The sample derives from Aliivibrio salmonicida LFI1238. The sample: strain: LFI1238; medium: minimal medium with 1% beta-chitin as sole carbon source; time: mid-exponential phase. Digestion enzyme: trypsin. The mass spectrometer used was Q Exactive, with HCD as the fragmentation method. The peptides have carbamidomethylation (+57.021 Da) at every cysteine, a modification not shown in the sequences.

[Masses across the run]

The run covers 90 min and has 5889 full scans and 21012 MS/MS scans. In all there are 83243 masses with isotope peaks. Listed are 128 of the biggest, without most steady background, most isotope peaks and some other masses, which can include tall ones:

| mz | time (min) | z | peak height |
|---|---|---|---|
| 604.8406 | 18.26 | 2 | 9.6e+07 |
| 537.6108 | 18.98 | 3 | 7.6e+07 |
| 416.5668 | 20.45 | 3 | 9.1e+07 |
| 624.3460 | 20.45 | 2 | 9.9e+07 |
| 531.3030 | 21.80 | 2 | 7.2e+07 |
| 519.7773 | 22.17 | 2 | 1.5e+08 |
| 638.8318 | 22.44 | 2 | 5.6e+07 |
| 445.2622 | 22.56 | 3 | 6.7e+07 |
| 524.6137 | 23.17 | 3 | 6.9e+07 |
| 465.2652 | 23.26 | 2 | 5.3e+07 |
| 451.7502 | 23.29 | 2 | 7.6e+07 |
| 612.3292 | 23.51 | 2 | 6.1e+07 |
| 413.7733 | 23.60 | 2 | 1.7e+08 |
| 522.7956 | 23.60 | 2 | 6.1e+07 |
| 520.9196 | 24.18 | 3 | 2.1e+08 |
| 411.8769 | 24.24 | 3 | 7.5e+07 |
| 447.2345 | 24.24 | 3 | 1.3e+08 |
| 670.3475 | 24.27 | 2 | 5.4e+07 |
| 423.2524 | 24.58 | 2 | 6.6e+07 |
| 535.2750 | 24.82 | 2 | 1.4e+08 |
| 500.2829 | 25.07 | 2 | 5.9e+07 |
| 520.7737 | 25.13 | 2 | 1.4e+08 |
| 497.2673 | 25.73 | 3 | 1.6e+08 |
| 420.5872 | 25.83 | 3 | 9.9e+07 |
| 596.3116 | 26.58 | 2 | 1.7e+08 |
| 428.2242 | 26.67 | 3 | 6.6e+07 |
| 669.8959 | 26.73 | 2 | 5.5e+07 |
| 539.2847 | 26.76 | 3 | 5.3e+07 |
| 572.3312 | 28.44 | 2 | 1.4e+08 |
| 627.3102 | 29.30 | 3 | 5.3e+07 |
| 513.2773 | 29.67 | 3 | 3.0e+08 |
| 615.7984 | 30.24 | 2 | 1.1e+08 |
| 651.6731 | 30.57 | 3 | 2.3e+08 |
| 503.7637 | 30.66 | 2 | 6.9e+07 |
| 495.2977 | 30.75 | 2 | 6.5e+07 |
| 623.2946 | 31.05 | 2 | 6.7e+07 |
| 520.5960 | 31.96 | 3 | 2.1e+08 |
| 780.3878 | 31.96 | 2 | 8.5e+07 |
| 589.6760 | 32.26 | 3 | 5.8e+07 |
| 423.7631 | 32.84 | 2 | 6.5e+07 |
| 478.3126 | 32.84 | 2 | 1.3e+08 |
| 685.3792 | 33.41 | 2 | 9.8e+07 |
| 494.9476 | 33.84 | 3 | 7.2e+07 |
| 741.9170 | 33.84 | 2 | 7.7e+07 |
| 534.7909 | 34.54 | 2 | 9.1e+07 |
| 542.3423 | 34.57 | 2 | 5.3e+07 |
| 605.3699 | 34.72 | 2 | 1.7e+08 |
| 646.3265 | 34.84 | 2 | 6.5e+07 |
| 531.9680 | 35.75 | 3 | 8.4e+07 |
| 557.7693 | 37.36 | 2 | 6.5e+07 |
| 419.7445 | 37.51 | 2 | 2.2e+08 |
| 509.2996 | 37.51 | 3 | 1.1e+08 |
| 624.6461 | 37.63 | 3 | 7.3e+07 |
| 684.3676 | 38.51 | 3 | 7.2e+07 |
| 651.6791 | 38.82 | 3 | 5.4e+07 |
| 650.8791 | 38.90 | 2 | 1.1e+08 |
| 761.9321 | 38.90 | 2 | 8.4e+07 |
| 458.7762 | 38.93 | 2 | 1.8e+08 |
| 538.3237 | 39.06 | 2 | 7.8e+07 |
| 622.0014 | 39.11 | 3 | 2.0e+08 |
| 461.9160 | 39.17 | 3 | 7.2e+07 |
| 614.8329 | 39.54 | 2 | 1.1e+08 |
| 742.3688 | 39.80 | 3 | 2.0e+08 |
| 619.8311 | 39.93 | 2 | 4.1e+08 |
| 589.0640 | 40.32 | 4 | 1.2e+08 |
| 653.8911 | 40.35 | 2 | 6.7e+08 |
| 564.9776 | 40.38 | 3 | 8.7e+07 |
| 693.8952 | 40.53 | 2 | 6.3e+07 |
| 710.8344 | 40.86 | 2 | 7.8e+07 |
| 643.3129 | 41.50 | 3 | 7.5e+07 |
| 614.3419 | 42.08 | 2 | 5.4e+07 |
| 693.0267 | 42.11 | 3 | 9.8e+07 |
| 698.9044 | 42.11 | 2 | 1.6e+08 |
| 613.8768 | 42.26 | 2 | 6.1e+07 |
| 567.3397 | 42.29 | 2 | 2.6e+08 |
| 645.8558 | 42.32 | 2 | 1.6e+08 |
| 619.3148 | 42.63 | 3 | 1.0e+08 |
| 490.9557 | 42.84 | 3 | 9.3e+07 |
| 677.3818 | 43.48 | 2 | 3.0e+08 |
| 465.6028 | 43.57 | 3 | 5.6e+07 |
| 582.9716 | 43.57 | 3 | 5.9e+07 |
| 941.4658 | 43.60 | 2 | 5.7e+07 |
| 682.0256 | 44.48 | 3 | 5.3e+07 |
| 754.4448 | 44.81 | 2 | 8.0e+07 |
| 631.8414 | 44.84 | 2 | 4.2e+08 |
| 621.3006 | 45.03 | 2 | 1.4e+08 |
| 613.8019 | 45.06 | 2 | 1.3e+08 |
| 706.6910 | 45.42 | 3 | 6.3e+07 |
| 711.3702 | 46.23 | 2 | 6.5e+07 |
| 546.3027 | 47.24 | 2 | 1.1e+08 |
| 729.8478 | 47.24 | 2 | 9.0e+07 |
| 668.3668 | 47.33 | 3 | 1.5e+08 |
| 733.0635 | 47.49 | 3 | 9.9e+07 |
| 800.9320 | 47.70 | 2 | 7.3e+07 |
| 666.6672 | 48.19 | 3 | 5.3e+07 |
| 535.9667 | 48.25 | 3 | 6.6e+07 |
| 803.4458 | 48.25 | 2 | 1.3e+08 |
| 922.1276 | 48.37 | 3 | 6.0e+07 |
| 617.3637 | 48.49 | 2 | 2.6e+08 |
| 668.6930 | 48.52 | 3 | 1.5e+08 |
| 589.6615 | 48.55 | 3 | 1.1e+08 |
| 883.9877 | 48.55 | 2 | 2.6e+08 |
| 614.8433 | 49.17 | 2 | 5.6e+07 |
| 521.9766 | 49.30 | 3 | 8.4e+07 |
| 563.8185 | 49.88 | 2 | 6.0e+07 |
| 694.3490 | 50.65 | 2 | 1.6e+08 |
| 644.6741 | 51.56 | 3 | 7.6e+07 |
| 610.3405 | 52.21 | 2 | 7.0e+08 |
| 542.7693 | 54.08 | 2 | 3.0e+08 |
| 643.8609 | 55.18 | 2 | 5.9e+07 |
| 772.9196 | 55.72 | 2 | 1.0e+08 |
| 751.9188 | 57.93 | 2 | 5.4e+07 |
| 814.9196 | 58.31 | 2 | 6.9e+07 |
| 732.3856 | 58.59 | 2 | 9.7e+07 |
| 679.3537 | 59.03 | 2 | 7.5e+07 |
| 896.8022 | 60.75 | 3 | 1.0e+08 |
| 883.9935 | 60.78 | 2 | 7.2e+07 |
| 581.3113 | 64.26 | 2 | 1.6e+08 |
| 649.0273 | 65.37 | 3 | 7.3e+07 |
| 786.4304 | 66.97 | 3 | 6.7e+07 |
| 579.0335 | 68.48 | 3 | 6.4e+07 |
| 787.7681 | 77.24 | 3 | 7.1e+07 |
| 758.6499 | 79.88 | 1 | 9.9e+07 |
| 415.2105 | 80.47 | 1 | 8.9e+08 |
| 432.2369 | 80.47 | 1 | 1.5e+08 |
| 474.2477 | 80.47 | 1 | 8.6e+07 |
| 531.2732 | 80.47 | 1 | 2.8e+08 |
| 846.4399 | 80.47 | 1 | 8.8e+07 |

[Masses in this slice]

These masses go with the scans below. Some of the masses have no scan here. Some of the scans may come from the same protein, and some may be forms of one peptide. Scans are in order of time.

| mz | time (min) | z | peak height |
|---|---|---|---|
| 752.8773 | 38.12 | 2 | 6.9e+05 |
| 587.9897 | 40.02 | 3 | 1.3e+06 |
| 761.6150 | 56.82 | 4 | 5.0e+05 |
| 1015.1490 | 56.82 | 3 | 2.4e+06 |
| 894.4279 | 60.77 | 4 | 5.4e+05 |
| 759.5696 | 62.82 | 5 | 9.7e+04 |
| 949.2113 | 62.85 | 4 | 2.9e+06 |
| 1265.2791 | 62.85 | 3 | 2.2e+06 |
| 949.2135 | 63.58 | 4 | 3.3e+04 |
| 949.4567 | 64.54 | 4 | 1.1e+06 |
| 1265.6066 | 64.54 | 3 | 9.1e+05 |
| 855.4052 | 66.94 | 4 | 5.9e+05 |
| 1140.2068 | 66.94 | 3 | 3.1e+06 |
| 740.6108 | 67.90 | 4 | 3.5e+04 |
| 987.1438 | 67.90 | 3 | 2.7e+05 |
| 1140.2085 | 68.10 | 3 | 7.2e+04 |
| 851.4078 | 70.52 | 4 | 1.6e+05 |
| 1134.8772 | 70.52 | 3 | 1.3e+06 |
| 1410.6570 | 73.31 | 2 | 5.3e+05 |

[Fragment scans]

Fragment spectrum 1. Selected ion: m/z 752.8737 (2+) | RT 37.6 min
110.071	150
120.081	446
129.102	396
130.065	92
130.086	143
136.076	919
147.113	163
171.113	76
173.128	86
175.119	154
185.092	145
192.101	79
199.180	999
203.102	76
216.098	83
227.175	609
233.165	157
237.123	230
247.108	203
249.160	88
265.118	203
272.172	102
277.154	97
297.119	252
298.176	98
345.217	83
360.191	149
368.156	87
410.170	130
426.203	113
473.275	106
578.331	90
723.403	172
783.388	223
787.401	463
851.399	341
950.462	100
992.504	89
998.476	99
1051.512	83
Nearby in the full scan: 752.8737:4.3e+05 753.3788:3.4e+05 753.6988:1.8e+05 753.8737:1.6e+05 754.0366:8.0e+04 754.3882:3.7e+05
Peptide matches:
#1 LIYTYPLM(ox)M(ox)AEK	very likely, 90%
Matched peaks:
y1	147.113
y7	851.399
y7(2+)	426.203
b2	227.175
y1-H2O	129.102
y1-NH3	130.086
y7-CH4SO	787.401
y8-CH4SO	950.462
y9-CH4SO	1051.512
b4-H2O	473.275
a2	199.180
int YT-CO	237.123
int YT-H2O	247.108
int IY-CO	249.160
int YT	265.118
int IY	277.154
imm. Y	136.076

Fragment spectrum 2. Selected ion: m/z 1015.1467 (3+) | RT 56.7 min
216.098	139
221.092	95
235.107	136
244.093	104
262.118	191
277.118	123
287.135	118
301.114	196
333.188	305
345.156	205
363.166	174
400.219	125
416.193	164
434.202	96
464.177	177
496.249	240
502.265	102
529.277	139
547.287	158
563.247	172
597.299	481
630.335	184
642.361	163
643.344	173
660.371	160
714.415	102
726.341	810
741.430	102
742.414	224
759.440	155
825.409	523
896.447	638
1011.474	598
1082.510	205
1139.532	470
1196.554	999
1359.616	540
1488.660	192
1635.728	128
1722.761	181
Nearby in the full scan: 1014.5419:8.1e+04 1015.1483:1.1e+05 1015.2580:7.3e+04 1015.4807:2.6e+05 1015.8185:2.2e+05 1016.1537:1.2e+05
Peptide matches:
#1 FNTALLVYGENVSFEYGGADAVETYSAR	near certain, 99%
Matched peaks:
y3	333.188
y4	496.249
y5	597.299
y6	726.341
y7	825.409
y8	896.447
y9	1011.474
y10	1082.510
y11	1139.532
y12	1196.554
y13	1359.616
y14	1488.660
y15	1635.728
y16	1722.761
b2	262.118
b3	363.166
b4	434.202
b5	547.287
b6	660.371
b7	759.440
b3-H2O	345.156
b4-H2O	416.193
b5-H2O	529.277
b6-H2O	642.361
b6-NH3	643.344
b7-H2O	741.430
b7-NH3	742.414
int NT	216.098
int YG	221.092
int SF	235.107
int EN	244.093
int FE	277.118
int NTA	287.135
int GEN	301.114
int NTAL	400.219
int YGEN	464.177

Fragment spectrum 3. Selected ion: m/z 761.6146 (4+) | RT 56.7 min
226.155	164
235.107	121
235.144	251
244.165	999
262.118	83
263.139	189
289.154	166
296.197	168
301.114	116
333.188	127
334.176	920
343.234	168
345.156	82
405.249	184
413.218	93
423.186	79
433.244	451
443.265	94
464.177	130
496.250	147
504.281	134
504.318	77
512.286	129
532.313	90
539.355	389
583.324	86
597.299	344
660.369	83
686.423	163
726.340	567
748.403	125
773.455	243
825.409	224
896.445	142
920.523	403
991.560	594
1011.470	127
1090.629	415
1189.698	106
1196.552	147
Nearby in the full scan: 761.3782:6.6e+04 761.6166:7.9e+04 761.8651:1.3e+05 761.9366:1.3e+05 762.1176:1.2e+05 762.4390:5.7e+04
The same neutral mass as scan 2, in a different charge state and at about the same time. The peaks in common include that scan's y3, y4, y5, y6, y7, y8, y9 and y12.
Peptide matches:
#1 FNTALLVYGENVSFEYGGADAVETYSAR	very likely, 90%
Matched peaks:
y3	333.188
y4	496.250
y5	597.299
y6	726.340
y7	825.409
y8	896.445
y9	1011.470
y12	1196.552
b2	262.118
b6	660.369
b3-H2O	345.156
int GEN	301.114
int TYSA	423.186
int YGEN	464.177
Probable second peptide in the scan: GIYVVAFSFPVVPK, charge 2, m/z 761.94; its peaks: y2 244.165, b3 334.176, y3 343.234, b4 433.244, b5 532.313, y5 539.355, y6 686.423, y7 773.455, y8 920.523, y9 991.560, y10 1090.629, y11 1189.698

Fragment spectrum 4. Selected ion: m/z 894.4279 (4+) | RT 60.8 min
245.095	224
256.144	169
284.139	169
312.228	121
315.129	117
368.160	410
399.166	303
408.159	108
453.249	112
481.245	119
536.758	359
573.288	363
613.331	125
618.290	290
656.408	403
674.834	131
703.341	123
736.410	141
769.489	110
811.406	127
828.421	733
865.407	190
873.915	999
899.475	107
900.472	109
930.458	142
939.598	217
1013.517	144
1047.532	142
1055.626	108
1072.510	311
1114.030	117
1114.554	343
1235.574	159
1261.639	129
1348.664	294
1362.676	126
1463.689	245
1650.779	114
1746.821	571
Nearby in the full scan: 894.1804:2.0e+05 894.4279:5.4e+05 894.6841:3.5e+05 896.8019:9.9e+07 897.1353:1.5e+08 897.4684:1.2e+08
Peptide matches:
#1 SQLDRIDPM(ox)YLGYFIPWDSFTNYNFATKR	very likely, 90%
Matched peaks:
y6	736.410
y7	899.475
y8	1013.517
y10	1261.639
y12	1463.689
y14	1746.821
y14(2+)	873.915
y15(2+)	930.458
b7	828.421
b9	1072.510
b9(2+)	536.758
b10	1235.574
b10(2+)	618.290
b11	1348.664
b11(2+)	674.834
b12(2+)	703.341
b18(2+)	1114.030
y14-NH3(2+)	865.407
int PM(ox)	245.095
int PW-CO	256.144
int PW	284.139
int GYF	368.160
int PWD	399.166
int PM(ox)Y	408.159
int LGYF	481.245
y7+i	900.472

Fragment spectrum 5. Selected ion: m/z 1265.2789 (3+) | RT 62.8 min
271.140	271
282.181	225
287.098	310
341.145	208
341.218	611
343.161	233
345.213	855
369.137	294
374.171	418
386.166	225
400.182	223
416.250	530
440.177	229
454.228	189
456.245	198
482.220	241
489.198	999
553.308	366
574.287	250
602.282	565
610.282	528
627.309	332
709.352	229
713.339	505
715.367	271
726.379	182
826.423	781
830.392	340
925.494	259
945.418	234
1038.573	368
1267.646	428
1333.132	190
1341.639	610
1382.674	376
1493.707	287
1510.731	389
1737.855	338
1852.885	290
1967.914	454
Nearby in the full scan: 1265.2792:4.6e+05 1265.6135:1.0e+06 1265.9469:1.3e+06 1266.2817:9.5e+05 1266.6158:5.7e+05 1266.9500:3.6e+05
Peptide matches:
#1 NIIDNGVASDIPFEDLIDDNIQDNDLVLCHAPTK	near certain, 99%
Matched peaks:
y3	345.213
y4	416.250
y5	553.308
y6	713.339
y7	826.423
y8	925.494
y9	1038.573
y11	1267.646
y12	1382.674
y13	1510.731
y15	1737.855
y16	1852.885
y17	1967.914
y23(2+)	1341.639
b3	341.218
b4	456.245
b6	627.309
b7	726.379
y13-NH3	1493.707
y23-NH3(2+)	1333.132
b6-NH3	610.282
b7-NH3	709.352
int NGV	271.140
int DNG	287.098
int IDN	343.161
int PFE	374.171
int DNGV	386.166
int IDNG	400.182
int LCHA	482.220
int PFED	489.198
int PFEDL	602.282
int PFEDLI	715.367

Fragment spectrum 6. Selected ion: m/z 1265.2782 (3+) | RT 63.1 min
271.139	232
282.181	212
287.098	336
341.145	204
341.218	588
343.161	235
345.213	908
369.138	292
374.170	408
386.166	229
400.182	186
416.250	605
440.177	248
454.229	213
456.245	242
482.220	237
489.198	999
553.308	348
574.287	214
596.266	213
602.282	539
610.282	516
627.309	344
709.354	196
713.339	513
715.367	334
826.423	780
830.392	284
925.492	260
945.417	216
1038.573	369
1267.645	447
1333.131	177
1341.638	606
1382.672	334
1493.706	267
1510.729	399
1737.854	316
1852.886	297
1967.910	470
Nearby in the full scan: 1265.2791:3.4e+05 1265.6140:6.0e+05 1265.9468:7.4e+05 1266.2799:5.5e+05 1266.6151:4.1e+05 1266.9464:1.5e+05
The same precursor as scan 5 and at about the same time. Shared peaks include scan 5's y9, y11, y12, y13, y15, y16, y17 and y23(2+).
Peptide matches:
#1 NIIDNGVASDIPFEDLIDDNIQDNDLVLCHAPTK	near certain, 99%
Matched peaks:
y3	345.213
y4	416.250
y5	553.308
y6	713.339
y7	826.423
y8	925.492
y9	1038.573
y11	1267.645
y12	1382.672
y13	1510.729
y15	1737.854
y16	1852.886
y17	1967.910
y23(2+)	1341.638
b3	341.218
b4	456.245
b6	627.309
y13-NH3	1493.706
y23-NH3(2+)	1333.131
b6-NH3	610.282
b7-NH3	709.354
int NGV	271.139
int DNG	287.098
int IDN	343.161
int PFE	374.170
int DNGV	386.166
int IDNG	400.182
int LCHA	482.220
int PFED	489.198
int PFEDL	602.282
int PFEDLI	715.367

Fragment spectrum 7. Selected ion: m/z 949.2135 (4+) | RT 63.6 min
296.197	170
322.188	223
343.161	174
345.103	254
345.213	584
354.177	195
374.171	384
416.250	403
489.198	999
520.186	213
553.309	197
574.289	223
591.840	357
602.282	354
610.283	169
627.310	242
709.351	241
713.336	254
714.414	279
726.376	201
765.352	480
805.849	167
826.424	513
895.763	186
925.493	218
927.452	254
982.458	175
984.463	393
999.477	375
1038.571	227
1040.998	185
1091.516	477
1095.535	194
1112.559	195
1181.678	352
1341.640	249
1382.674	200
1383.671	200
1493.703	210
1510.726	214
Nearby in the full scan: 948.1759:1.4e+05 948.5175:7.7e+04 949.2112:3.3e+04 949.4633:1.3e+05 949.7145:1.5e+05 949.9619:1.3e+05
Same neutral mass as scan 5, at another charge. Shared peaks include that scan's y5, y6, y7, y8, y9, y12, y13 and y23(2+).
Peptide matches:
#1 NIIDNGVASDIPFEDLIDDNIQDNDLVLCHAPTK	very likely, 90%
Matched peaks:
y3	345.213
y4	416.250
y5	553.309
y6	713.336
y7	826.424
y8	925.493
y9	1038.571
y12	1382.674
y13	1510.726
y17(2+)	984.463
y18(2+)	1040.998
y23(2+)	1341.640
b6	627.310
b7	726.376
b10	999.477
b11	1112.559
y13-NH3	1493.703
b6-NH3	610.283
b7-NH3	709.351
b11-NH3	1095.535
int IDN	343.161
int DDN	345.103
int PFE	374.171
int PFED	489.198
int PFEDL	602.282
y12+i	1383.671

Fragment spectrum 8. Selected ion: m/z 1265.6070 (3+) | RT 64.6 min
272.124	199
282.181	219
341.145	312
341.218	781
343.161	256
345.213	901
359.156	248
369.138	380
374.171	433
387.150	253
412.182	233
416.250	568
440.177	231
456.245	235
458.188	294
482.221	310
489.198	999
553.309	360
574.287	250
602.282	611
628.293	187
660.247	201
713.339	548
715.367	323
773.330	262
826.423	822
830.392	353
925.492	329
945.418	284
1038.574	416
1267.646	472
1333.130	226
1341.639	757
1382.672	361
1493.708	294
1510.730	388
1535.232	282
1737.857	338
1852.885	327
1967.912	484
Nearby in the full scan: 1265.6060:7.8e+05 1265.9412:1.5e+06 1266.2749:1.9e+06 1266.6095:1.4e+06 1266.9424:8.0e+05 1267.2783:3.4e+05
Compared with scan 7, the neutral mass is about 0.97 Da heavier. Recurring here: that scan's y5, y6, y7, y8, y9, y12, y13 and y23(2+). Moved by the same mass: that scan's b6 to 628.293.
Peptide matches:
#1 NIIDN(deam)GVASDIPFEDLIDDNIQDNDLVLCHAPTK	very likely, 90%
Matched peaks:
y3	345.213
y4	416.250
y5	553.309
y6	713.339
y7	826.423
y8	925.492
y9	1038.574
y11	1267.646
y12	1382.672
y13	1510.730
y15	1737.857
y16	1852.885
y17	1967.912
y23(2+)	1341.639
b3	341.218
b4	456.245
b6	628.293
y13-NH3	1493.708
y23-NH3(2+)	1333.130
int N(deam)GV	272.124
int DNI	343.161
int PFE	374.171
int DN(deam)GV	387.150
int IDDN	458.188
int LCHA	482.221
int PFED	489.198
int PFEDL	602.282
int PFEDLI	715.367

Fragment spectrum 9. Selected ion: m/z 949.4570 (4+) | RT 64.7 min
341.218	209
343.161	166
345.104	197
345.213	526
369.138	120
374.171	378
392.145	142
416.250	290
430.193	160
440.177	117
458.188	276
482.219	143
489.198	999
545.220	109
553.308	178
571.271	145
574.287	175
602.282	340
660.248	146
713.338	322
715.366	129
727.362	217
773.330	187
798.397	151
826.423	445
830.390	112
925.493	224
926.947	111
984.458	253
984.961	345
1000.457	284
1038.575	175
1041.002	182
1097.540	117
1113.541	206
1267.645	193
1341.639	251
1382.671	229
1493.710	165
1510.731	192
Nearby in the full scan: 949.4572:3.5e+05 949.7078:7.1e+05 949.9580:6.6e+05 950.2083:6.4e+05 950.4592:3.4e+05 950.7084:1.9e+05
Same neutral mass as scan 8, at another charge and at about the same time. Recurring here: that scan's y6, y7, y8, y9, y11, y12, y13 and y23(2+).
Peptide matches:
#1 NIIDN(deam)GVASDIPFEDLIDDNIQDNDLVLCHAPTK	very likely, 90%
Matched peaks:
y3	345.213
y4	416.250
y5	553.308
y6	713.338
y7	826.423
y8	925.493
y9	1038.575
y11	1267.645
y12	1382.671
y13	1510.731
y16(2+)	926.947
y17(2+)	984.458
y18(2+)	1041.002
y19(2+)	1097.540
y23(2+)	1341.639
b3	341.218
b5	571.271
b7	727.362
b8	798.397
b10	1000.457
b11	1113.541
y13-NH3	1493.710
int DNI	343.161
int DDN	345.104
int PFE	374.171
int FED	392.145
int IDDN	458.188
int LCHA	482.219
int PFED	489.198
int PFEDL	602.282
int PFEDLI	715.366
y17(2+)+i	984.961

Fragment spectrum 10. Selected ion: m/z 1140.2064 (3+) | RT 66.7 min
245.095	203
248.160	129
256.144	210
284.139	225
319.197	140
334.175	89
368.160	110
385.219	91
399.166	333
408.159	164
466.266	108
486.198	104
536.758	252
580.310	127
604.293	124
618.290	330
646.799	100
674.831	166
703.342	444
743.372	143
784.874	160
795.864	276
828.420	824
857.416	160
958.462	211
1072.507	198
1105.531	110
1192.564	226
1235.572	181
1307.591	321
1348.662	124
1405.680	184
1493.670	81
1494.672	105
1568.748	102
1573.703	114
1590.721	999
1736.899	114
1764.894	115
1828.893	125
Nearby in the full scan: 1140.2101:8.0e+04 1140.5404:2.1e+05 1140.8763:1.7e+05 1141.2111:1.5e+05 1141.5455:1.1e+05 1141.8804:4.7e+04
Against scan 4, the neutral mass is about 156.09 Da lighter. Shared peaks include that scan's b7, b9, b9(2+), b10, b10(2+), b11, b11(2+) and b12(2+). Shifted by that mass, divided by the ion's charge: scan 4's y8 to 857.416 (y7 here), y10 to 1105.531 (y9 here), y12 to 1307.591 (y11 here), y14 to 1590.721 (y13 here), y14(2+) to 795.864 (y13(2+) here).
Peptide matches:
#1 SQLDRIDPM(ox)YLGYFIPWDSFTNYNFATK	near certain, 99%
Matched peaks:
y2	248.160
y3	319.197
y4	466.266
y5	580.310
y6	743.372
y7	857.416
y8	958.462
y9	1105.531
y10	1192.564
y11	1307.591
y12	1493.670
y13	1590.721
y13(2+)	795.864
b7	828.420
b9	1072.507
b9(2+)	536.758
b10	1235.572
b10(2+)	618.290
b11	1348.662
b11(2+)	674.831
b12	1405.680
b12(2+)	703.342
b13	1568.748
b13(2+)	784.874
b15	1828.893
y13-NH3	1573.703
b15-CH4SO	1764.894
int PM(ox)	245.095
int PW-CO	256.144
int PW	284.139
int YLG	334.175
int GYF	368.160
int LDR	385.219
int PWD	399.166
int PM(ox)Y	408.159
int PWDS	486.198
y12+i	1494.672

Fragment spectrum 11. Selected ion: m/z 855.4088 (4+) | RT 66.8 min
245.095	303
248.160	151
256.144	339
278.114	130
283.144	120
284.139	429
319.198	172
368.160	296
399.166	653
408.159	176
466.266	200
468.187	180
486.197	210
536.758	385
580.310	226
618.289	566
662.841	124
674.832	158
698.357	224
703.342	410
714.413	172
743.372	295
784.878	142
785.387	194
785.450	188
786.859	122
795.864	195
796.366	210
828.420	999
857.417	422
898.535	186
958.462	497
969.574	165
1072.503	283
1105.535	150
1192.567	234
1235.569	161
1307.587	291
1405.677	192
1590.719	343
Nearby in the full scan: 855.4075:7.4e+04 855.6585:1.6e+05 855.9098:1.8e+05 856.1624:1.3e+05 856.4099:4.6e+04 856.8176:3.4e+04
Same neutral mass as scan 10, in a different charge state and at about the same time. The peaks in common include scan 10's y6, y7, y8, y9, y10, y11, y13 and y13(2+).
Peptide matches:
#1 SQLDRIDPM(ox)YLGYFIPWDSFTNYNFATK	near certain, 99%
Matched peaks:
y2	248.160
y3	319.198
y4	466.266
y5	580.310
y6	743.372
y7	857.417
y8	958.462
y9	1105.535
y10	1192.567
y11	1307.587
y13	1590.719
y13(2+)	795.864
b7	828.420
b9	1072.503
b9(2+)	536.758
b10	1235.569
b10(2+)	618.289
b11(2+)	674.832
b12	1405.677
b12(2+)	703.342
b13(2+)	784.878
y13-H2O(2+)	786.859
int PM(ox)	245.095
int PW-CO	256.144
int NY	278.114
int PW	284.139
int GYF	368.160
int PWD	399.166
int PM(ox)Y	408.159
int PWDS	486.197
y13(2+)+i	796.366

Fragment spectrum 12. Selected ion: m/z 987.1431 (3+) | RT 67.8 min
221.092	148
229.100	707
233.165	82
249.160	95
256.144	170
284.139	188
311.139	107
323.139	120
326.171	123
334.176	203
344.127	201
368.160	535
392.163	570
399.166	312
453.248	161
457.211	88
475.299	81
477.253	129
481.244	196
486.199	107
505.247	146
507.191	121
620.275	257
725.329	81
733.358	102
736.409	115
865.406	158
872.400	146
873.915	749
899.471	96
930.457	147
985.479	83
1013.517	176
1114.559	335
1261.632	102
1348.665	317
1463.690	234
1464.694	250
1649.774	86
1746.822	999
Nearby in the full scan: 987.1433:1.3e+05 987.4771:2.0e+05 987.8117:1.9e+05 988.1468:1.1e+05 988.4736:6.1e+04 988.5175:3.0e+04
Compared with scan 4, the neutral mass is about 615.28 Da lighter. The peaks in common include scan 4's y6, y7, y8, y10, y12, y14, y14(2+) and y15(2+).
Peptide matches:
#1 IDPMYLGYFIPWDSFTNYNFATKR	near certain, 99%
Matched peaks:
y4	475.299
y6	736.409
y7	899.471
y8	1013.517
y9	1114.559
y10	1261.632
y11	1348.665
y12	1463.690
y13	1649.774
y14	1746.822
y14(2+)	873.915
y15(2+)	930.457
b3	326.171
b4	457.211
b5	620.275
b6	733.358
y14-NH3(2+)	865.406
int GY	221.092
int PM	229.100
int PW-CO	256.144
int PW	284.139
int YF	311.139
int YLG	334.176
int DPM	344.127
int GYF	368.160
int PMY	392.163
int PWD	399.166
int LGYF	481.244
int PWDS	486.199
int PMYL	505.247
int DPMY	507.191
int PMYLGY	725.329
y12+i	1464.694

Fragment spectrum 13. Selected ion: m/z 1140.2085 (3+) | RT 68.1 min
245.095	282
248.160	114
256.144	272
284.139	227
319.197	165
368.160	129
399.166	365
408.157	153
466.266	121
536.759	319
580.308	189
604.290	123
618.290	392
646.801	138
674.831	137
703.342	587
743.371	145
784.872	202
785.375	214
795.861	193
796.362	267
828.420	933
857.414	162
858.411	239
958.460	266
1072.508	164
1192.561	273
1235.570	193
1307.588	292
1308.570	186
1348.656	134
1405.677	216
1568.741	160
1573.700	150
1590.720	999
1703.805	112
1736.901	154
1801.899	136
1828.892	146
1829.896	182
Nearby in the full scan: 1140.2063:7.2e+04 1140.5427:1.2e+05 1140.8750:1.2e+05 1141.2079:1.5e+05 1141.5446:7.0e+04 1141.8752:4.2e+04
Same neutral mass as scan 11, in a different charge state. Shared peaks include that scan's y5, y6, y7, y8, y10, y11, y13 and y13(2+).
Peptide matches:
#1 SQLDRIDPM(ox)YLGYFIPWDSFTNYNFATK	near certain, 99%
Matched peaks:
y2	248.160
y3	319.197
y4	466.266
y5	580.308
y6	743.371
y7	857.414
y8	958.460
y10	1192.561
y11	1307.588
y13	1590.720
y13(2+)	795.861
y14	1703.805
b7	828.420
b9	1072.508
b9(2+)	536.759
b10	1235.570
b10(2+)	618.290
b11	1348.656
b11(2+)	674.831
b12	1405.677
b12(2+)	703.342
b13	1568.741
b13(2+)	784.872
b14(2+)	858.411
b15	1828.892
y13-NH3	1573.700
int PM(ox)	245.095
int PW-CO	256.144
int PW	284.139
int GYF	368.160
int PWD	399.166
int PM(ox)Y	408.157
b13(2+)+i	785.375
y13(2+)+i	796.362
b15+i	1829.896

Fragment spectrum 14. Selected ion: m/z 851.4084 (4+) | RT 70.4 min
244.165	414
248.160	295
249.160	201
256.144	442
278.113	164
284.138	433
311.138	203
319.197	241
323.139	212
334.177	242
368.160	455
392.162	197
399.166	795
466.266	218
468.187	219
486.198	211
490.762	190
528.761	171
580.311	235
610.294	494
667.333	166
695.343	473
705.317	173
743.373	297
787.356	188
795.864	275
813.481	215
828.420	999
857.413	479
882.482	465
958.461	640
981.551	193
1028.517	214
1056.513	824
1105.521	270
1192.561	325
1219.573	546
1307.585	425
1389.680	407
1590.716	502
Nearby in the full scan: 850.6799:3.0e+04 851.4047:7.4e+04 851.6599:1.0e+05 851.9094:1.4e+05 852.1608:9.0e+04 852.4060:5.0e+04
Against scan 10, the neutral mass is about 15.99 Da lighter. The peaks in common include that scan's y6, y7, y8, y9, y10, y11, y13 and y13(2+). Shifted by that mass, divided by the ion's charge: that scan's b9 to 1056.513, b9(2+) to 528.761, b10 to 1219.573, b10(2+) to 610.294, b12 to 1389.680.
Peptide matches:
#1 SQLDRIDPMYLGYFIPWDSFTNYNFATK	near certain, 99%
Matched peaks:
y2	248.160
y3	319.197
y4	466.266
y5	580.311
y6	743.373
y7	857.413
y8	958.461
y9	1105.521
y10	1192.561
y11	1307.585
y13	1590.716
y13(2+)	795.864
b7	828.420
b9	1056.513
b9(2+)	528.761
b10	1219.573
b10(2+)	610.294
b12	1389.680
b12(2+)	695.343
y13-NH3(2+)	787.356
a9	1028.517
int PW-CO	256.144
int NY	278.113
int PW	284.138
int YF	311.138
int YLG	334.177
int GYF	368.160
int PMY	392.162
int PWD	399.166
int PWDS	486.198

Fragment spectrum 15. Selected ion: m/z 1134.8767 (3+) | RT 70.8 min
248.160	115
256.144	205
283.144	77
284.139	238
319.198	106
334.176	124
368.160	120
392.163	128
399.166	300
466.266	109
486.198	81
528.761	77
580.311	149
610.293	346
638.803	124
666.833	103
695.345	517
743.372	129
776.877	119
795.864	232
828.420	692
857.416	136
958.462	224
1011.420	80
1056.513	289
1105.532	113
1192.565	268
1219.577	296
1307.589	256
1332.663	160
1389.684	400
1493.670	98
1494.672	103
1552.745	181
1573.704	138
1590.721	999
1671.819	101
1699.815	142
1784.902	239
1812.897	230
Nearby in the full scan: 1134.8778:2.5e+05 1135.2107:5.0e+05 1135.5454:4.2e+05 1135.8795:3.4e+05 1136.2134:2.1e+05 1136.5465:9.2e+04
The same neutral mass as scan 14, at another charge and at about the same time. Recurring here: that scan's y6, y7, y8, y9, y10, y11, y13 and y13(2+).
Peptide matches:
#1 SQLDRIDPMYLGYFIPWDSFTNYNFATK	near certain, 99%
Matched peaks:
y2	248.160
y3	319.198
y4	466.266
y5	580.311
y6	743.372
y7	857.416
y8	958.462
y9	1105.532
y10	1192.565
y11	1307.589
y12	1493.670
y13	1590.721
y13(2+)	795.864
b7	828.420
b9	1056.513
b9(2+)	528.761
b10	1219.577
b10(2+)	610.293
b11	1332.663
b11(2+)	666.833
b12	1389.684
b12(2+)	695.345
b13	1552.745
b13(2+)	776.877
b14	1699.815
b15	1812.897
y13-NH3	1573.704
a14	1671.819
a15	1784.902
int PW-CO	256.144
int PW	284.139
int YLG	334.176
int GYF	368.160
int PMY	392.163
int PWD	399.166
int PWDS	486.198
y12+i	1494.672

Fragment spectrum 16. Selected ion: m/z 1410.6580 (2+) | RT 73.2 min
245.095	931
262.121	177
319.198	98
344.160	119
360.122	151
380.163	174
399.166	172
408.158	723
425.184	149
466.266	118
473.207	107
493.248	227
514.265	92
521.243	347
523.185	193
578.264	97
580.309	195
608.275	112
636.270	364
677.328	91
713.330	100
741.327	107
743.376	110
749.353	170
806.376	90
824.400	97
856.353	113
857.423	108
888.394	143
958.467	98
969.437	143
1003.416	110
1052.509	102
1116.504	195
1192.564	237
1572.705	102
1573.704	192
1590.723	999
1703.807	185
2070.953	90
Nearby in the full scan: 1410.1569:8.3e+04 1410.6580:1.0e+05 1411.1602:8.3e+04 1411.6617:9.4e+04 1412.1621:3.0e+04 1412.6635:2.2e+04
Peptide matches:
#1 IDPM(ox)YLGYFIPWDSFTNYNFATK isolated at M+1	near certain, 98%
Matched peaks:
y3	319.198
y4	466.266
y5	580.309
y6	743.376
y7	857.423
y8	958.467
y10	1192.564
y13	1590.723
y14	1703.807
y17	2070.953
b4	473.207
b5	636.270
b6	749.353
b7	806.376
b8	969.437
b9	1116.504
y13-H2O	1572.705
y13-NH3	1573.704
b9-CH4SO	1052.509
a5	608.275
int PM(ox)	245.095
int DPM(ox)	360.122
int PWD	399.166
int PM(ox)Y	408.158
int YNF	425.184
int PM(ox)YL	521.243
int DPM(ox)Y	523.185
int PM(ox)YLG	578.264
int PM(ox)YLGY	741.327

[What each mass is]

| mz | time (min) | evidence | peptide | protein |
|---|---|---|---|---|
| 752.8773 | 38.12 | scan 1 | LIYTYPLM(ox)M(ox)AEK | Putative outer membrane protein (B6EPC2) |
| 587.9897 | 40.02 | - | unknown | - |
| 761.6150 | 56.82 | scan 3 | FNTALLVYGENVSFEYGGADAVETYSAR | Putative outer membrane protein (B6EPC2) |
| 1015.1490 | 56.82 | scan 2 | FNTALLVYGENVSFEYGGADAVETYSAR | Putative outer membrane protein (B6EPC2) |
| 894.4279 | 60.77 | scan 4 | SQLDRIDPM(ox)YLGYFIPWDSFTNYNFATKR | Putative outer membrane protein (B6EPC2) |
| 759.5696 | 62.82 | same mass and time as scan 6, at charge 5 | NIIDNGVASDIPFEDLIDDNIQDNDLVLCHAPTK | Putative outer membrane protein (B6EPC2) |
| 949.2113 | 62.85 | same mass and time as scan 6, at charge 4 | NIIDNGVASDIPFEDLIDDNIQDNDLVLCHAPTK | Putative outer membrane protein (B6EPC2) |
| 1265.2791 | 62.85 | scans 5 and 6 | NIIDNGVASDIPFEDLIDDNIQDNDLVLCHAPTK | Putative outer membrane protein (B6EPC2) |
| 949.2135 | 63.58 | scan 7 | NIIDNGVASDIPFEDLIDDNIQDNDLVLCHAPTK | Putative outer membrane protein (B6EPC2) |
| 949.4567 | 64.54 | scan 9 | NIIDN(deam)GVASDIPFEDLIDDNIQDNDLVLCHAPTK | Putative outer membrane protein (B6EPC2) |
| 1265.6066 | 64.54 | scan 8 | NIIDN(deam)GVASDIPFEDLIDDNIQDNDLVLCHAPTK | Putative outer membrane protein (B6EPC2) |
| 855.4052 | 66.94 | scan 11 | SQLDRIDPM(ox)YLGYFIPWDSFTNYNFATK | Putative outer membrane protein (B6EPC2) |
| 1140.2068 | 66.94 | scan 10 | SQLDRIDPM(ox)YLGYFIPWDSFTNYNFATK | Putative outer membrane protein (B6EPC2) |
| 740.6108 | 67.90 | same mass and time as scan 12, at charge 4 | IDPMYLGYFIPWDSFTNYNFATKR | Putative outer membrane protein (B6EPC2) |
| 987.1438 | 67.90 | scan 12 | IDPMYLGYFIPWDSFTNYNFATKR | Putative outer membrane protein (B6EPC2) |
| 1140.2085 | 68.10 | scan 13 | SQLDRIDPM(ox)YLGYFIPWDSFTNYNFATK | Putative outer membrane protein (B6EPC2) |
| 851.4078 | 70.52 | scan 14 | SQLDRIDPMYLGYFIPWDSFTNYNFATK | Putative outer membrane protein (B6EPC2) |
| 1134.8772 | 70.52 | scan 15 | SQLDRIDPMYLGYFIPWDSFTNYNFATK | Putative outer membrane protein (B6EPC2) |
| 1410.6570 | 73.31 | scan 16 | IDPM(ox)YLGYFIPWDSFTNYNFATK isolated at M+1 | Putative outer membrane protein (B6EPC2) |

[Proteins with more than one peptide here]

- Scans 1, 2, 3, 4, 5, 6, 7, 8, 9, 10, 11, 12, 13, 14, 15 and 16: 7 peptides of Putative outer membrane protein (VSAL_I0165, B6EPC2). These scans cover residues 149-251 of its 367 residues.